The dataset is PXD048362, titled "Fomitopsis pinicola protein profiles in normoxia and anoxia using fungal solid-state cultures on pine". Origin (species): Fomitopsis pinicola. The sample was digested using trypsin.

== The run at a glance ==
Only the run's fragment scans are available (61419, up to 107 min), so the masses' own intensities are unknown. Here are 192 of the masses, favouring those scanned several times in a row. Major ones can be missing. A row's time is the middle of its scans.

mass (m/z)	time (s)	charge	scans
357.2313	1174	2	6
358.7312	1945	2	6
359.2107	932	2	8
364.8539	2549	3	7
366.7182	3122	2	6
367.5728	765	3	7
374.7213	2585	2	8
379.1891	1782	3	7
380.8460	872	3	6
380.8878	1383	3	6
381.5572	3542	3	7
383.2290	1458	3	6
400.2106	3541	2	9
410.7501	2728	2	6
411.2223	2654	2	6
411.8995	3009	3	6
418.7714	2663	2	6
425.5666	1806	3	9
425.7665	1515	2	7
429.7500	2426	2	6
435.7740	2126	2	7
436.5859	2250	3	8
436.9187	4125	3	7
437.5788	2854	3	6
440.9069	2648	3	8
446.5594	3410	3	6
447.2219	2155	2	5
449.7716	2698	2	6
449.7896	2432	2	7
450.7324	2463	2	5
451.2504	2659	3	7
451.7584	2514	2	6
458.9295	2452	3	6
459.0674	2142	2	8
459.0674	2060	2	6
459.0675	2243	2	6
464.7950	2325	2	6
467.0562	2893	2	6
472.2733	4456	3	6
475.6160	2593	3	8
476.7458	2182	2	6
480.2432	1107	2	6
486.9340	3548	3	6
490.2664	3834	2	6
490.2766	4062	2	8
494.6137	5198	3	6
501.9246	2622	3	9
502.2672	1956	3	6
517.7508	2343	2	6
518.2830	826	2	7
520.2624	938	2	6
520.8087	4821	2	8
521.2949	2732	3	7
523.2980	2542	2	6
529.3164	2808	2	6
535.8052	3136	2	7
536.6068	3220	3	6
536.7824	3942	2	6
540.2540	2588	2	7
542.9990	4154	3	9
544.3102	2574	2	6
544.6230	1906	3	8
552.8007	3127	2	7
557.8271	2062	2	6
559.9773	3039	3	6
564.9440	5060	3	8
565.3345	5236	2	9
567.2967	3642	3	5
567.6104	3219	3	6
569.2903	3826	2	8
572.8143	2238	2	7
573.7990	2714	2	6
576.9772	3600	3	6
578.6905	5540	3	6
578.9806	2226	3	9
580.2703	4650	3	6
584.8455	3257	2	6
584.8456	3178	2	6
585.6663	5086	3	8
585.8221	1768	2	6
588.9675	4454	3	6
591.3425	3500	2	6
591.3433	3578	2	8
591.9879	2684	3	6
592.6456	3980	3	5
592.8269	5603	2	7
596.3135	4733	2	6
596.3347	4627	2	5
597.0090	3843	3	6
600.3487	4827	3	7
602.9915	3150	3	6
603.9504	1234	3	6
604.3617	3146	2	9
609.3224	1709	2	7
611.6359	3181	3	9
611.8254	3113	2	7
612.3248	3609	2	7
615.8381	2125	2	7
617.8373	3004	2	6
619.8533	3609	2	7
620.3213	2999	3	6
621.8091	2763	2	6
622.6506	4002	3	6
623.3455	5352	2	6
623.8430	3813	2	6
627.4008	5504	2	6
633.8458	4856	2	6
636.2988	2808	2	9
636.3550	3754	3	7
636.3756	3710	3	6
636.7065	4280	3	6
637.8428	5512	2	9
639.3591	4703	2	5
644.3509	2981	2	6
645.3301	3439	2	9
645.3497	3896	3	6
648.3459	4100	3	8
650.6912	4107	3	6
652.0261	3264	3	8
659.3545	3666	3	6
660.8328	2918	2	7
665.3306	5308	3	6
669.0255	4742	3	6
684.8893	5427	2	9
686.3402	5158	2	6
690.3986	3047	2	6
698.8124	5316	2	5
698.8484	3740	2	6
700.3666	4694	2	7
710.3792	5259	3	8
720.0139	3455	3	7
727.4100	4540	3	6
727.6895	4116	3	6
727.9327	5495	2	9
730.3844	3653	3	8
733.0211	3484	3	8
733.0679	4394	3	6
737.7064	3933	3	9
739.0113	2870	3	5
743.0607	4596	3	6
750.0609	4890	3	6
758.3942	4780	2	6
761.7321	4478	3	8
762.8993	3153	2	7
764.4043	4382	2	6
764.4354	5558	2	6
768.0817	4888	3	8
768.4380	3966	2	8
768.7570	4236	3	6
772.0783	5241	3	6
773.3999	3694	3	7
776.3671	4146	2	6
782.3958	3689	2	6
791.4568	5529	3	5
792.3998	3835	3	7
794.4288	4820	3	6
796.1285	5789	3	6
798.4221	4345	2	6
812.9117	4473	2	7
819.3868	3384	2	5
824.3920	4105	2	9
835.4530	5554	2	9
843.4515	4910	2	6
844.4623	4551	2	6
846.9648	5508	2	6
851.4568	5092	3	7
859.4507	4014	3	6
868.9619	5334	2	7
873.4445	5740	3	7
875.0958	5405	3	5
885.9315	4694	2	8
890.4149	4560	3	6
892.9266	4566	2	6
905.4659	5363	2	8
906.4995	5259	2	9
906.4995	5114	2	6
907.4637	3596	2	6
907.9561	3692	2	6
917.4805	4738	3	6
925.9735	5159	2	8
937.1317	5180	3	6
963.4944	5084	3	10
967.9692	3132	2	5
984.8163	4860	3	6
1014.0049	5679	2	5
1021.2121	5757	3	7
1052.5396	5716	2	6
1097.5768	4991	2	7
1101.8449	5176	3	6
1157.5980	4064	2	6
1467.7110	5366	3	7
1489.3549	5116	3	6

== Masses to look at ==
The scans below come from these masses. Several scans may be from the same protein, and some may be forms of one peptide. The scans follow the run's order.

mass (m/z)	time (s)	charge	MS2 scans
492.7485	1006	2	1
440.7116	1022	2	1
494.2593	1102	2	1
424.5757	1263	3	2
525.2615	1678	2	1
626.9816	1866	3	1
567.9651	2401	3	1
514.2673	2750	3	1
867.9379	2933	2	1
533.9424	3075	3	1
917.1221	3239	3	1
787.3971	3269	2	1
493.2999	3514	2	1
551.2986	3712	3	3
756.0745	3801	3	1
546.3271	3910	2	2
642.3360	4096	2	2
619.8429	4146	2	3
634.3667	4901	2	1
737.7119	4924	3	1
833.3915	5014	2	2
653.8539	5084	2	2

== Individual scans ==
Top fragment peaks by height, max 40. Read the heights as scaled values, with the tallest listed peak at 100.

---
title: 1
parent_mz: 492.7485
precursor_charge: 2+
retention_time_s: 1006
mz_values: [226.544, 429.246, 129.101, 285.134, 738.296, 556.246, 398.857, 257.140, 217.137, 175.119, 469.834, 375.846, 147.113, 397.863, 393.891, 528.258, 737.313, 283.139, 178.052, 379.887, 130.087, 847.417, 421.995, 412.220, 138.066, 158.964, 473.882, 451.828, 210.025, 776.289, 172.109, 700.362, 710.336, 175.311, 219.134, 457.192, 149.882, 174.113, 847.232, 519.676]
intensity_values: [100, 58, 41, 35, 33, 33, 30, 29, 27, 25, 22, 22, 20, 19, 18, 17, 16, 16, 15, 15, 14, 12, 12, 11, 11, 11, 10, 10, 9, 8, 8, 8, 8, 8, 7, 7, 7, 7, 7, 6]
Peptide matches:
#1 HFDGVPGQK - 0.99
Source protein: Nuclear pore protein (FOMPIDRAFT_1051823, S8E3S0, Fomitopsis schrenkii)
What each peak is: 129.101 [y1-H2O]; 130.087 [y1-NH3]; 147.113 [y1]; 257.140 [a2]; 283.139 [int PGQ]; 285.134 [b2]; 412.220 [y4-NH3]; 429.246 [y4]; 528.258 [a5]; 556.246 [b5]; 700.362 [y7]; 710.336 [b7]; 847.417 [y8]

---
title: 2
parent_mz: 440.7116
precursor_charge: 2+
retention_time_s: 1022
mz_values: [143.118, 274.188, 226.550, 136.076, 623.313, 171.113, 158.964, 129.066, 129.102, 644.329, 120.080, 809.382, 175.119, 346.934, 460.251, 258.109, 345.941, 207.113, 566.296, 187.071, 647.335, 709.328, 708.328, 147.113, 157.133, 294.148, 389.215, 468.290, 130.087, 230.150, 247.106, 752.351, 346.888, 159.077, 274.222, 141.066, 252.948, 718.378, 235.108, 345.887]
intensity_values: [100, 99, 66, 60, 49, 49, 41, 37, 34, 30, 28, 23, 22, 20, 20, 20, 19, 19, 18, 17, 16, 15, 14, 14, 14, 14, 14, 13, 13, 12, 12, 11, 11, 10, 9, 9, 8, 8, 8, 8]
Peptide matches:
#1 AGEYADVR - 0.99
Source protein: Uncharacterized protein (FOMPIDRAFT_1047647, S8EH59, Fomitopsis schrenkii)
What each peak is: 129.066 [b2]; 136.076 [immonium Y]; 175.119 [y1]; 258.109 [b3]; 274.188 [y2]; 389.215 [y3]; 460.251 [y4]; 623.313 [y5]; 752.351 [y6]; 809.382 [y7]

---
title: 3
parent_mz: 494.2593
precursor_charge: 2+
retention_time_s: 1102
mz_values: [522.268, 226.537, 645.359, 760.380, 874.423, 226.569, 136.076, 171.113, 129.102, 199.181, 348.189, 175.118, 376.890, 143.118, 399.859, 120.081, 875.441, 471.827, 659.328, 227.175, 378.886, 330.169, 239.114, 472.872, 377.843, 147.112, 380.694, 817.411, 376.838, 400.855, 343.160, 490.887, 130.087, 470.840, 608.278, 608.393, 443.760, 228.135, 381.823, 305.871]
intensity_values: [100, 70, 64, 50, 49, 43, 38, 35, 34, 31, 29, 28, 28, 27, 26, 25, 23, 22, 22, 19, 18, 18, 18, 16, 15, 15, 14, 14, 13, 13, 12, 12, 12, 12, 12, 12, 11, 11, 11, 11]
Peptide matches:
#1 LGGDPSISNK - 0.99
Source protein: Nuclear pore protein (FOMPIDRAFT_1051823, S8E3S0, Fomitopsis schrenkii)
What each peak is: 129.102 [y1-H2O]; 130.087 [y1-NH3]; 143.118 [a2]; 147.112 [y1]; 171.113 [b2]; 228.135 [b3]; 343.160 [b4]; 348.189 [y3]; 380.694 [y7++]; 645.359 [y6]; 760.380 [y7]; 817.411 [y8]; 874.423 [y9]

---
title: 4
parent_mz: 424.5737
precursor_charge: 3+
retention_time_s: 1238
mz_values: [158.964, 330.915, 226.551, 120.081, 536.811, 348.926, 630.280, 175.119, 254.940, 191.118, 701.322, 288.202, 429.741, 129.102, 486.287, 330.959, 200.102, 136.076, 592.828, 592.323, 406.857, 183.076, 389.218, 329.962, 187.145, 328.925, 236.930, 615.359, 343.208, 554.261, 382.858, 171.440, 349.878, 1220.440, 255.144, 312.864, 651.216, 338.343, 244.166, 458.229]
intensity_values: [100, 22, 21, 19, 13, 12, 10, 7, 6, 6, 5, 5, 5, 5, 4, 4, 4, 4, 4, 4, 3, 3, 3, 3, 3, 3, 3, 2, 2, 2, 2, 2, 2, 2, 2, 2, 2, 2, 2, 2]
Peptide matches:
#1 AQTLSRPTELR - 0.90
Source protein: UDENN domain-containing protein (FOMPIDRAFT_1156204, S8FW86, Fomitopsis schrenkii)
What each peak is: 175.119 [y1]; 183.076 [b2-NH3]; 200.102 [b2]; 288.202 [y2]; 429.741 [y7++]; 486.287 [y8++]; 536.811 [y9++]; 592.323 [y10-NH3++]; 592.828 [y10-NH3++ isotope]

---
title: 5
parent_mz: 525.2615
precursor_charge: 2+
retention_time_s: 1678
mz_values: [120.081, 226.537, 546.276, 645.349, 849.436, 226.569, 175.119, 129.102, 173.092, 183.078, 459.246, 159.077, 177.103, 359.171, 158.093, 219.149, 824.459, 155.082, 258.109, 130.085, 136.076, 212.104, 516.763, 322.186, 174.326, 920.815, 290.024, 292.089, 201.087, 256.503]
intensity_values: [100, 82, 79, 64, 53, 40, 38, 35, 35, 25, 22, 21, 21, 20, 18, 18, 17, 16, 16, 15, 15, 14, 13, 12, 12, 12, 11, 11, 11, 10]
Peptide matches:
#1 EAGFVSHFR - 0.99
Source protein: Nuclear pore protein (FOMPIDRAFT_1051823, S8E3S0, Fomitopsis schrenkii)
What each peak is: 120.081 [immonium F]; 158.093 [y1-NH3]; 173.092 [a2]; 175.119 [y1]; 183.078 [b2-H2O]; 201.087 [b2]; 258.109 [b3]; 322.186 [y2]; 459.246 [y3]; 546.276 [y4]; 645.349 [y5]; 849.436 [y7]

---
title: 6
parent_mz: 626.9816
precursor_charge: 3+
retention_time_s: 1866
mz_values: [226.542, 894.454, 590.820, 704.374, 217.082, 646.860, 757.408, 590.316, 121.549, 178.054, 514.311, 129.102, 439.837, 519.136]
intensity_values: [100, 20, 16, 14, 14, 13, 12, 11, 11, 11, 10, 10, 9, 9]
Peptide matches:
#1 DEQVDIAITHGADKGPGR - 0.90
Source protein: Uncharacterized protein (FOMPIDRAFT_1047647, S8EH59, Fomitopsis schrenkii)
What each peak is: 217.082 [a2]; 514.311 [y5]; 590.316 [y12++]; 590.820 [y12++ isotope]; 646.860 [y13++]; 704.374 [y14++]; 894.454 [y9]

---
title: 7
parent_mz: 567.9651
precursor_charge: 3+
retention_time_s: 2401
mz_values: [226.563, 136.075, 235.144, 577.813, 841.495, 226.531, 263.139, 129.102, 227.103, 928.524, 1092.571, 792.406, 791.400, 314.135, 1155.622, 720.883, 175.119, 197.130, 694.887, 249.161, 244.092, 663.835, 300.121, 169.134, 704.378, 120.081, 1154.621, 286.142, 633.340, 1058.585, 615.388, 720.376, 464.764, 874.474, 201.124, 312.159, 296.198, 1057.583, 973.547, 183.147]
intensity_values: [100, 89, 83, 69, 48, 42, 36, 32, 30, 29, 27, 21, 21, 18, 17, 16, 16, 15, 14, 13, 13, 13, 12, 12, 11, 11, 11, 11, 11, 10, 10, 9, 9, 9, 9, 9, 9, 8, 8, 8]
Peptide matches:
#1 VYLGDPESPEAAGLRK - 0.90
Source protein: Nuclear pore protein (FOMPIDRAFT_1051823, S8E3S0, Fomitopsis schrenkii)
What each peak is: 129.102 [y1-H2O]; 136.075 [immonium Y]; 227.103 [int PE]; 235.144 [a2]; 263.139 [b2]; 286.142 [int LGD]; 314.135 [int PES]; 464.764 [y9++]; 577.813 [y11++]; 615.388 [y6]; 663.835 [y13++]; 720.376 [y14++]; 720.883 [y14++ isotope]; 841.495 [y8]; 928.524 [y9]; 1057.583 [y10]; 1058.585 [y10 isotope]; 1154.621 [y11]

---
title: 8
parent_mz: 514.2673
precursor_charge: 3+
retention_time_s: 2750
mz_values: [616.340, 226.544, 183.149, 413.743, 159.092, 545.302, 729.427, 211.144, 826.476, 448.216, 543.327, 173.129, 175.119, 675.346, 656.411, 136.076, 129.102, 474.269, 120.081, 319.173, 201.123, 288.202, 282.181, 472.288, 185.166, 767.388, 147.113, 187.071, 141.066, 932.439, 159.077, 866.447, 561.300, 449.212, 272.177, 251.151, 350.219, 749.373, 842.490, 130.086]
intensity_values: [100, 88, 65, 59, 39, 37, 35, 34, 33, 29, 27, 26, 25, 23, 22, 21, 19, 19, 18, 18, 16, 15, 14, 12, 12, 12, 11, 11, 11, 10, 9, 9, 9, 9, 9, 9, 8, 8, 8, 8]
Peptide matches:
#1 SLWHATAVNIESGR - 0.99
Source protein: Uncharacterized protein (FOMPIDRAFT_1047647, S8EH59, Fomitopsis schrenkii)
What each peak is: 159.092 [immonium W]; 173.129 [a2]; 175.119 [y1]; 201.123 [b2]; 319.173 [y3]; 448.216 [y4]; 561.300 [y5]; 675.346 [y6]; 749.373 [b7-H2O]; 767.388 [b7]; 866.447 [b8]

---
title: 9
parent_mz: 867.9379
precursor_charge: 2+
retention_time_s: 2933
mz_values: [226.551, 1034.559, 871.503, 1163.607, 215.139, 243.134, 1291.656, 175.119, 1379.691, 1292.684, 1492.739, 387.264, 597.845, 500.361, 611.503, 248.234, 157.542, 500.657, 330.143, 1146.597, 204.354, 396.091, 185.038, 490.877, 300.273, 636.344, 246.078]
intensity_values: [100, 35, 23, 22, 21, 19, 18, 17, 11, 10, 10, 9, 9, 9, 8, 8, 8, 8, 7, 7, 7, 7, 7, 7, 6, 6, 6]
Peptide matches:
#1 LENSQEYNEQILVR - 0.99
Source protein: Nuclear pore protein (FOMPIDRAFT_1051823, S8E3S0, Fomitopsis schrenkii)
What each peak is: 175.119 [y1]; 215.139 [a2]; 243.134 [b2]; 330.143 [int NSQ]; 387.264 [y3]; 500.361 [y4]; 871.503 [y7]; 1034.559 [y8]; 1146.597 [y9-NH3]; 1163.607 [y9]; 1291.656 [y10]; 1492.739 [y12]

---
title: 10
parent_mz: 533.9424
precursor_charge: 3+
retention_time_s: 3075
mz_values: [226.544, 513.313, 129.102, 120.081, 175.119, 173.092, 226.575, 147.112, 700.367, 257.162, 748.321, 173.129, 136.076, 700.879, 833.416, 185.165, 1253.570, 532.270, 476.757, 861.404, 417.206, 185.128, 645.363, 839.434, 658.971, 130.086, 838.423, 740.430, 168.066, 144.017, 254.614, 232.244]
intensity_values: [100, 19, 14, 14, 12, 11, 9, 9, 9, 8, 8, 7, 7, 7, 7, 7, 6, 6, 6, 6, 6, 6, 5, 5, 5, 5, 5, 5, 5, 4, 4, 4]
Peptide matches:
#1 AEEFRDLPEPLQR - 0.90
Source protein: Nuclear pore protein (FOMPIDRAFT_1051823, S8E3S0, Fomitopsis schrenkii)
What each peak is: 120.081 [immonium F]; 173.092 [a2]; 175.119 [y1]; 257.162 [y4++]; 513.313 [y4]; 700.367 [y11++]; 748.321 [b6]; 833.416 [a7]; 861.404 [b7]

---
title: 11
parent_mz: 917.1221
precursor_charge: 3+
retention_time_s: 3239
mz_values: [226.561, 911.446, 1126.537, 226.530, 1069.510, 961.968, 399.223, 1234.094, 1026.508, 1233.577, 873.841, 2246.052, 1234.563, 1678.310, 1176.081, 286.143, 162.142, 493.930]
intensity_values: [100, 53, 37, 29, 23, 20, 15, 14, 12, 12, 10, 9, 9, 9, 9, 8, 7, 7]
Peptide matches:
#1 LGIDVNSQTPGSSRPSSSLGGSFGAAGSR - 0.60
Source protein: UFD1-domain-containing protein (FOMPIDRAFT_85367, S8F9Y9, Fomitopsis schrenkii), if the peptide is right
What each peak is: 399.223 [b4]; 911.446 [y20++]; 961.968 [y21++]; 1069.510 [y23++]; 1126.537 [y24++]; 1176.081 [y25++]; 1233.577 [y26++]

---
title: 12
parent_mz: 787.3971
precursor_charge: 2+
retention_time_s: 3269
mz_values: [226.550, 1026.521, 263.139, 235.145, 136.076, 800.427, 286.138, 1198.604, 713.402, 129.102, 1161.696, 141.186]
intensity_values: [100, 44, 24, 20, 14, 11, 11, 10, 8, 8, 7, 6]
Compared with scan 7, the neutral mass is about 128.09 Da lighter. Shared peaks include scan 7's b2. Moved by the same mass: that scan's y8 to 713.402 (y7 here), y9 to 800.427 (y8 here), y11 to 1026.521 (y10 here).
Peptide matches:
#1 VYLGDPESPEAAGLR - 0.90
Source protein: Nuclear pore protein (FOMPIDRAFT_1051823, S8E3S0, Fomitopsis schrenkii)
What each peak is: 136.076 [immonium Y]; 235.145 [a2]; 263.139 [b2]; 286.138 [int LGD]; 713.402 [y7]; 800.427 [y8]; 1026.521 [y10]

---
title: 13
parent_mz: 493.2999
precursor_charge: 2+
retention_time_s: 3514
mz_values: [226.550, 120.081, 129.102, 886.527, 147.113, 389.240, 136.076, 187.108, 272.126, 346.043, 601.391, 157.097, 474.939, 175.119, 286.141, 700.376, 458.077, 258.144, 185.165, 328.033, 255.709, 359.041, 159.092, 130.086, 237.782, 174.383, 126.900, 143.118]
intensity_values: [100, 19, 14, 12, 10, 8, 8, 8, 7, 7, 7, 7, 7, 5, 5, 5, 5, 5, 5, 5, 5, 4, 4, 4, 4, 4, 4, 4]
Peptide matches:
#1 VGDLVLLEK - 0.99
Source protein: Phospholipid-transporting ATPase (FOMPIDRAFT_1053457, S8FCI9, Fomitopsis schrenkii)
What each peak is: 129.102 [a2]; 130.086 [y1-NH3]; 147.113 [y1]; 157.097 [b2]; 258.144 [y2-H2O]; 272.126 [b3]; 286.141 [int GDL]; 389.240 [y3]; 601.391 [y5]; 886.527 [y8]

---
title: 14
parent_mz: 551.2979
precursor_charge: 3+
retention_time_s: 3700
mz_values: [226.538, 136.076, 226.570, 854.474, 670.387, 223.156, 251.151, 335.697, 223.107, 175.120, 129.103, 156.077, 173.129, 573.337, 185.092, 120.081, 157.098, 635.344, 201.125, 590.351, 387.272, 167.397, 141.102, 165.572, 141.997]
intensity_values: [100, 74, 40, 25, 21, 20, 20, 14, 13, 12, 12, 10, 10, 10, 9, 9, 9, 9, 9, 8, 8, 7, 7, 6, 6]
Peptide matches:
#1 HIPLSSYPSPADVLR - 0.99
Source protein: Uncharacterized protein (FOMPIDRAFT_1047647, S8EH59, Fomitopsis schrenkii)
What each peak is: 136.076 [immonium Y]; 157.098 [int PS-CO]; 173.129 [int LS-CO]; 175.120 [y1]; 185.092 [int PS]; 201.125 [int LS]; 223.156 [a2]; 251.151 [b2]; 335.697 [y6++]; 387.272 [y3]; 573.337 [y5]; 670.387 [y6]; 854.474 [y8]

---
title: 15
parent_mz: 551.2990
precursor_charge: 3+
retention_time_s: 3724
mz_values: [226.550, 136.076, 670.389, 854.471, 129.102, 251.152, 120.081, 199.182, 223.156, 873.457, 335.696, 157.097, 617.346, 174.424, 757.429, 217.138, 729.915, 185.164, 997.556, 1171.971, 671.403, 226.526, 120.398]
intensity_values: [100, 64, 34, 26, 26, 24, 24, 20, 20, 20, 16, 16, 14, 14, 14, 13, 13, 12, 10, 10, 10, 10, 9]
Same precursor as scan 14 and at about the same time. Recurring here: that scan's b2, y6, y6++ and y8.
Peptide matches:
#1 HIPLSSYPSPADVLR - 0.90
Source protein: Uncharacterized protein (FOMPIDRAFT_1047647, S8EH59, Fomitopsis schrenkii)
What each peak is: 136.076 [immonium Y]; 223.156 [a2]; 251.152 [b2]; 335.696 [y6++]; 617.346 [b6-H2O]; 670.389 [y6]; 757.429 [y7]; 854.471 [y8]

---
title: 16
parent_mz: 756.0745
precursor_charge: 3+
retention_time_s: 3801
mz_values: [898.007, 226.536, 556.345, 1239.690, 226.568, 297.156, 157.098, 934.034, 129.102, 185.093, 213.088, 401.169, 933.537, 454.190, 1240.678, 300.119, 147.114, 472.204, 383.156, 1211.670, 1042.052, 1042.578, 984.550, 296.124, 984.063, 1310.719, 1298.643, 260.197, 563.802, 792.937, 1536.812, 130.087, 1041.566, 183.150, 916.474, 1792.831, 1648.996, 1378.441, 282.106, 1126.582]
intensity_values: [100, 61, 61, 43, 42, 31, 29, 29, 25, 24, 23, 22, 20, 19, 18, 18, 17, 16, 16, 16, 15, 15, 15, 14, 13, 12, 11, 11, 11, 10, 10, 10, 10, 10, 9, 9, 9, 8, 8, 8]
Peptide matches:
#1 SPDTAPLIYRPEGEAIPAQLK - 0.90
Source protein: Uncharacterized protein (FOMPIDRAFT_1047647, S8EH59, Fomitopsis schrenkii)
What each peak is: 129.102 [y1-H2O]; 130.087 [y1-NH3]; 147.114 [y1]; 157.098 [a2]; 185.093 [b2]; 213.088 [int PD]; 260.197 [y2]; 282.106 [b3-H2O]; 297.156 [int PAQ]; 300.119 [b3]; 383.156 [b4-H2O]; 401.169 [b4]; 454.190 [b5-H2O]; 472.204 [b5]; 556.345 [y5]; 792.937 [y14++]; 898.007 [y16++]; 933.537 [y17++]; 934.034 [y17++ isotope]; 984.063 [y18++]; 1041.566 [y19++]

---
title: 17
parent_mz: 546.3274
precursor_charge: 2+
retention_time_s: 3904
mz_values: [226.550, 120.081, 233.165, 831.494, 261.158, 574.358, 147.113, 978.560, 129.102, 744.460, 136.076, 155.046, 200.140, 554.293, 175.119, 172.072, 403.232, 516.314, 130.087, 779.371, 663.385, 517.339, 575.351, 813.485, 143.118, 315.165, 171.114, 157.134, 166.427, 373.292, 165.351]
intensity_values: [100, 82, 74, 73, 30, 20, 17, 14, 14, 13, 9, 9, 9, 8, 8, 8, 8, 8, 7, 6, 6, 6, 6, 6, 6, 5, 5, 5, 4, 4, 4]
Peptide matches:
#1 LFSGIGGSIIK - 0.99
Source protein: Uncharacterized protein (FOMPIDRAFT_1047647, S8EH59, Fomitopsis schrenkii)
What each peak is: 120.081 [immonium F]; 129.102 [y1-H2O]; 130.087 [y1-NH3]; 143.118 [int GI-CO]; 147.113 [y1]; 171.114 [int GI]; 233.165 [a2]; 261.158 [b2]; 315.165 [int SGIG]; 517.339 [y5]; 574.358 [y6]; 744.460 [y8]; 813.485 [y9-H2O]; 831.494 [y9]; 978.560 [y10]

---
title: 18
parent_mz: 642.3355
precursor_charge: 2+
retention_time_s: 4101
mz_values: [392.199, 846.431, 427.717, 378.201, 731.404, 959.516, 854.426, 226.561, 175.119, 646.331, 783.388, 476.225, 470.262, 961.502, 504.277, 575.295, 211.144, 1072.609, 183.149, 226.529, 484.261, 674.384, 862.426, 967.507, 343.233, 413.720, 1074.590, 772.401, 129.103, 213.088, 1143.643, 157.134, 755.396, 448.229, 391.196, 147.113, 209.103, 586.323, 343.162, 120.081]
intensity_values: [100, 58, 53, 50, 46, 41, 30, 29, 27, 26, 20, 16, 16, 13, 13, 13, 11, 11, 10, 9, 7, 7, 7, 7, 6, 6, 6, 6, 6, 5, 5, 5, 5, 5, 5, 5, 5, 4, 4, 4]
Peptide matches:
#1 LSPDVYSYLAR - 0.60
Source protein: Nuclear pore protein (FOMPIDRAFT_1051823, S8E3S0, Fomitopsis schrenkii), if the peptide is right
What each peak is: 175.119 [y1]; 427.717 [y7-NH3++]; 772.401 [y6]; 854.426 [y7-NH3]

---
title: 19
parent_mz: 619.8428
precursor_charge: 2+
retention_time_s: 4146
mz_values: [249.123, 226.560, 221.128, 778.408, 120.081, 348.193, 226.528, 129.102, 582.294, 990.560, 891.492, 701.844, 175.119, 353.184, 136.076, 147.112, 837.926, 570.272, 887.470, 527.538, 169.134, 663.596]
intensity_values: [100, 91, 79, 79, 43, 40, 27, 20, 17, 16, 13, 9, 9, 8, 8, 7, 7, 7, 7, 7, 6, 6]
Peptide matches:
#1 TFVIPVSNFSK - 0.99
Source protein: Uncharacterized protein (FOMPIDRAFT_1047647, S8EH59, Fomitopsis schrenkii)
What each peak is: 120.081 [immonium F]; 129.102 [y1-H2O]; 147.112 [y1]; 221.128 [a2]; 249.123 [b2]; 348.193 [b3]; 778.408 [y7]; 891.492 [y8]; 990.560 [y9]

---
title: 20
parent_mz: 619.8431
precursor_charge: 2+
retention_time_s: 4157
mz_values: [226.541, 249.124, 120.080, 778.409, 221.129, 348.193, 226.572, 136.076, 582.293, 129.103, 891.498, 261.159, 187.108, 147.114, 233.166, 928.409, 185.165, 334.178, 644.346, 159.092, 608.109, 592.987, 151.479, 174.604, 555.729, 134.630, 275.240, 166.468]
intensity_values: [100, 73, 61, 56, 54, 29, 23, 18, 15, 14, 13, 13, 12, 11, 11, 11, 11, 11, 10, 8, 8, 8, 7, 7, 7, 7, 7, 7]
The same precursor as scan 19 and at about the same time. Shared peaks include scan 19's b2, b3, y1, y7 and y8.
Peptide matches:
#1 TFVIPVSNFSK - 0.99
Source protein: Uncharacterized protein (FOMPIDRAFT_1047647, S8EH59, Fomitopsis schrenkii)
What each peak is: 120.080 [immonium F]; 129.103 [y1-H2O]; 147.114 [y1]; 187.108 [int VS]; 221.129 [a2]; 249.124 [b2]; 348.193 [b3]; 582.293 [y5]; 778.409 [y7]; 891.498 [y8]

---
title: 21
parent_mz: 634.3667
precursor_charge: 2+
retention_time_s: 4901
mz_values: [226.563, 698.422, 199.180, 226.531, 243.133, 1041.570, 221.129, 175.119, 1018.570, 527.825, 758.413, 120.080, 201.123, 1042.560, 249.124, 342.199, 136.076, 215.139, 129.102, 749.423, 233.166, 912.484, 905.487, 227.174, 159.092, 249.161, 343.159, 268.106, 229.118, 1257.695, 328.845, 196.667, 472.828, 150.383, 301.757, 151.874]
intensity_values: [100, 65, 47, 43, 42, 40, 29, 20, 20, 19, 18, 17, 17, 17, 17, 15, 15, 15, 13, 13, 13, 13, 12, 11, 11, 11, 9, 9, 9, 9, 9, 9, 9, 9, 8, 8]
Peptide matches:
#1 LLDIDPIEIAR - 0.90
Source protein: Ras GEF (DAEQUDRAFT_754252, A0A165TRL1, Daedalea quercina)
What each peak is: 175.119 [y1]; 199.180 [a2]; 227.174 [b2]; 342.199 [b3]; 698.422 [y6]; 1041.570 [y9]

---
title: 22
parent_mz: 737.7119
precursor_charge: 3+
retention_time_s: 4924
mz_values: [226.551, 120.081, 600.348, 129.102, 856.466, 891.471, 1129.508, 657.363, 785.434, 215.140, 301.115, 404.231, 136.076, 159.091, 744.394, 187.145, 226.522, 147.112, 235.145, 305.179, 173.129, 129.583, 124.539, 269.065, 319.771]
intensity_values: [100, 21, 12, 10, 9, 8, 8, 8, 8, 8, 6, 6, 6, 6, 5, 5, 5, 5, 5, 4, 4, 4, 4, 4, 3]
Peptide matches:
#1 NGEWEDRIELIAGQPVWAK - 0.90
Source protein: Nuclear pore protein (FOMPIDRAFT_1051823, S8E3S0, Fomitopsis schrenkii)
What each peak is: 129.102 [y1-H2O]; 147.112 [y1]; 159.091 [immonium W]; 301.115 [b3]; 404.231 [y3]; 600.348 [y5]; 785.434 [y7]; 856.466 [y8]; 1129.508 [b9]

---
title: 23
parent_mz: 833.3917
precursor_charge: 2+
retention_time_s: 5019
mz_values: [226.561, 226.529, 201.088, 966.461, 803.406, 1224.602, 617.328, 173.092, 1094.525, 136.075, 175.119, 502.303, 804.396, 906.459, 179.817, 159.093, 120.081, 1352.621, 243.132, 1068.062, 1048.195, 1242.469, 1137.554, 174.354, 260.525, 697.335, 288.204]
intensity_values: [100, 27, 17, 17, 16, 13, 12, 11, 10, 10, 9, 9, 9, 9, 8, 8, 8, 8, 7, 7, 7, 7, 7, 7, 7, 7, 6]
Peptide matches:
#1 EALEEQYWDVLDR - 0.99
Source protein: Nuclear pore protein (FOMPIDRAFT_1051823, S8E3S0, Fomitopsis schrenkii)
What each peak is: 136.075 [immonium Y]; 159.093 [immonium W]; 173.092 [a2]; 175.119 [y1]; 201.088 [b2]; 502.303 [y4]; 617.328 [y5]; 803.406 [y6]; 966.461 [y7]; 1094.525 [y8]; 1352.621 [y10]

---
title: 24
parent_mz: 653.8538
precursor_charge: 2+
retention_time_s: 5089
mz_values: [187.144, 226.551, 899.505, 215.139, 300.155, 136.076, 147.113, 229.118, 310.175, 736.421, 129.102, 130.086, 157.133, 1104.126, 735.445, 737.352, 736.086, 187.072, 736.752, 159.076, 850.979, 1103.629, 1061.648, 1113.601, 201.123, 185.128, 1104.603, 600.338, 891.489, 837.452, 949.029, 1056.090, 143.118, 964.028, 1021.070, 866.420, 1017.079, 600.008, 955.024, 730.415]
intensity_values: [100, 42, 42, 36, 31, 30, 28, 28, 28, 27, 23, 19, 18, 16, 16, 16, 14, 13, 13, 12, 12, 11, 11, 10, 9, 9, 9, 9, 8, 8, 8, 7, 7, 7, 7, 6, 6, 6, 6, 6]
Peptide matches:
#1 GLAEVLLSYGER - 0.60
Source protein: Nuclear pore protein (FOMPIDRAFT_1051823, S8E3S0, Fomitopsis schrenkii), if the peptide is right
What each peak is: 136.076 [immonium Y]; 143.118 [a2]; 837.452 [y7]

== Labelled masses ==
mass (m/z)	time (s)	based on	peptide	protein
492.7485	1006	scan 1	HFDGVPGQK	Nuclear pore protein (S8E3S0)
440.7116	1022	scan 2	AGEYADVR	Uncharacterized protein (S8EH59)
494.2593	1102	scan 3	LGGDPSISNK	Nuclear pore protein (S8E3S0)
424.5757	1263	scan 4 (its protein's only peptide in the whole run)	AQTLSRPTELR	UDENN domain-containing protein (S8FW86) (rests on one peptide)
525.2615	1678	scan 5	EAGFVSHFR	Nuclear pore protein (S8E3S0)
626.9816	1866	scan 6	DEQVDIAITHGADKGPGR	Uncharacterized protein (S8EH59)
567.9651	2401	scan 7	VYLGDPESPEAAGLRK	Nuclear pore protein (S8E3S0)
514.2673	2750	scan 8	SLWHATAVNIESGR	Uncharacterized protein (S8EH59)
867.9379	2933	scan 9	LENSQEYNEQILVR	Nuclear pore protein (S8E3S0)
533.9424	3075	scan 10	AEEFRDLPEPLQR	Nuclear pore protein (S8E3S0)
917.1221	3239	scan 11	LGIDVNSQTPGSSRPSSSLGGSFGAAGSR (uncertain)	UFD1-domain-containing protein (S8F9Y9), if the peptide is right
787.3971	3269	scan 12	VYLGDPESPEAAGLR	Nuclear pore protein (S8E3S0)
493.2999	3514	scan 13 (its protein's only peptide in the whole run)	VGDLVLLEK	Phospholipid-transporting ATPase (S8FCI9) (rests on one peptide)
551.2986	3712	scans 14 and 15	HIPLSSYPSPADVLR	Uncharacterized protein (S8EH59)
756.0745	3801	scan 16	SPDTAPLIYRPEGEAIPAQLK	Uncharacterized protein (S8EH59)
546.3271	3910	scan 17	LFSGIGGSIIK	Uncharacterized protein (S8EH59)
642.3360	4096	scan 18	LSPDVYSYLAR (uncertain)	Nuclear pore protein (S8E3S0), if the peptide is right
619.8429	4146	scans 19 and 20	TFVIPVSNFSK	Uncharacterized protein (S8EH59)
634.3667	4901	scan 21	LLDIDPIEIAR	Ras GEF (A0A165TRL1)
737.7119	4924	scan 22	NGEWEDRIELIAGQPVWAK	Nuclear pore protein (S8E3S0)
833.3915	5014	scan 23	EALEEQYWDVLDR	Nuclear pore protein (S8E3S0)
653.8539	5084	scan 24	GLAEVLLSYGER (uncertain)	Nuclear pore protein (S8E3S0), if the peptide is right

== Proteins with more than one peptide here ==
- Scans 1, 3, 5, 7, 9, 10, 12, 22 and 23: 9 peptides of Nuclear pore protein (FOMPIDRAFT_1051823, S8E3S0, Fomitopsis schrenkii). These scans cover residues 265-280, 288-300, 311-320, 332-350, 378-386, 479-487, 648-661 and 781-793 of its 865 residues. Scans 18 and 24 may belong here too.
- Scans 2, 6, 8, 14, 15, 16, 17, 19 and 20: 7 peptides of Uncharacterized protein (FOMPIDRAFT_1047647, S8EH59, Fomitopsis schrenkii). These scans cover residues 12-25, 197-228, 291-305, 363-373, 574-581 and 679-696 of its 739 residues.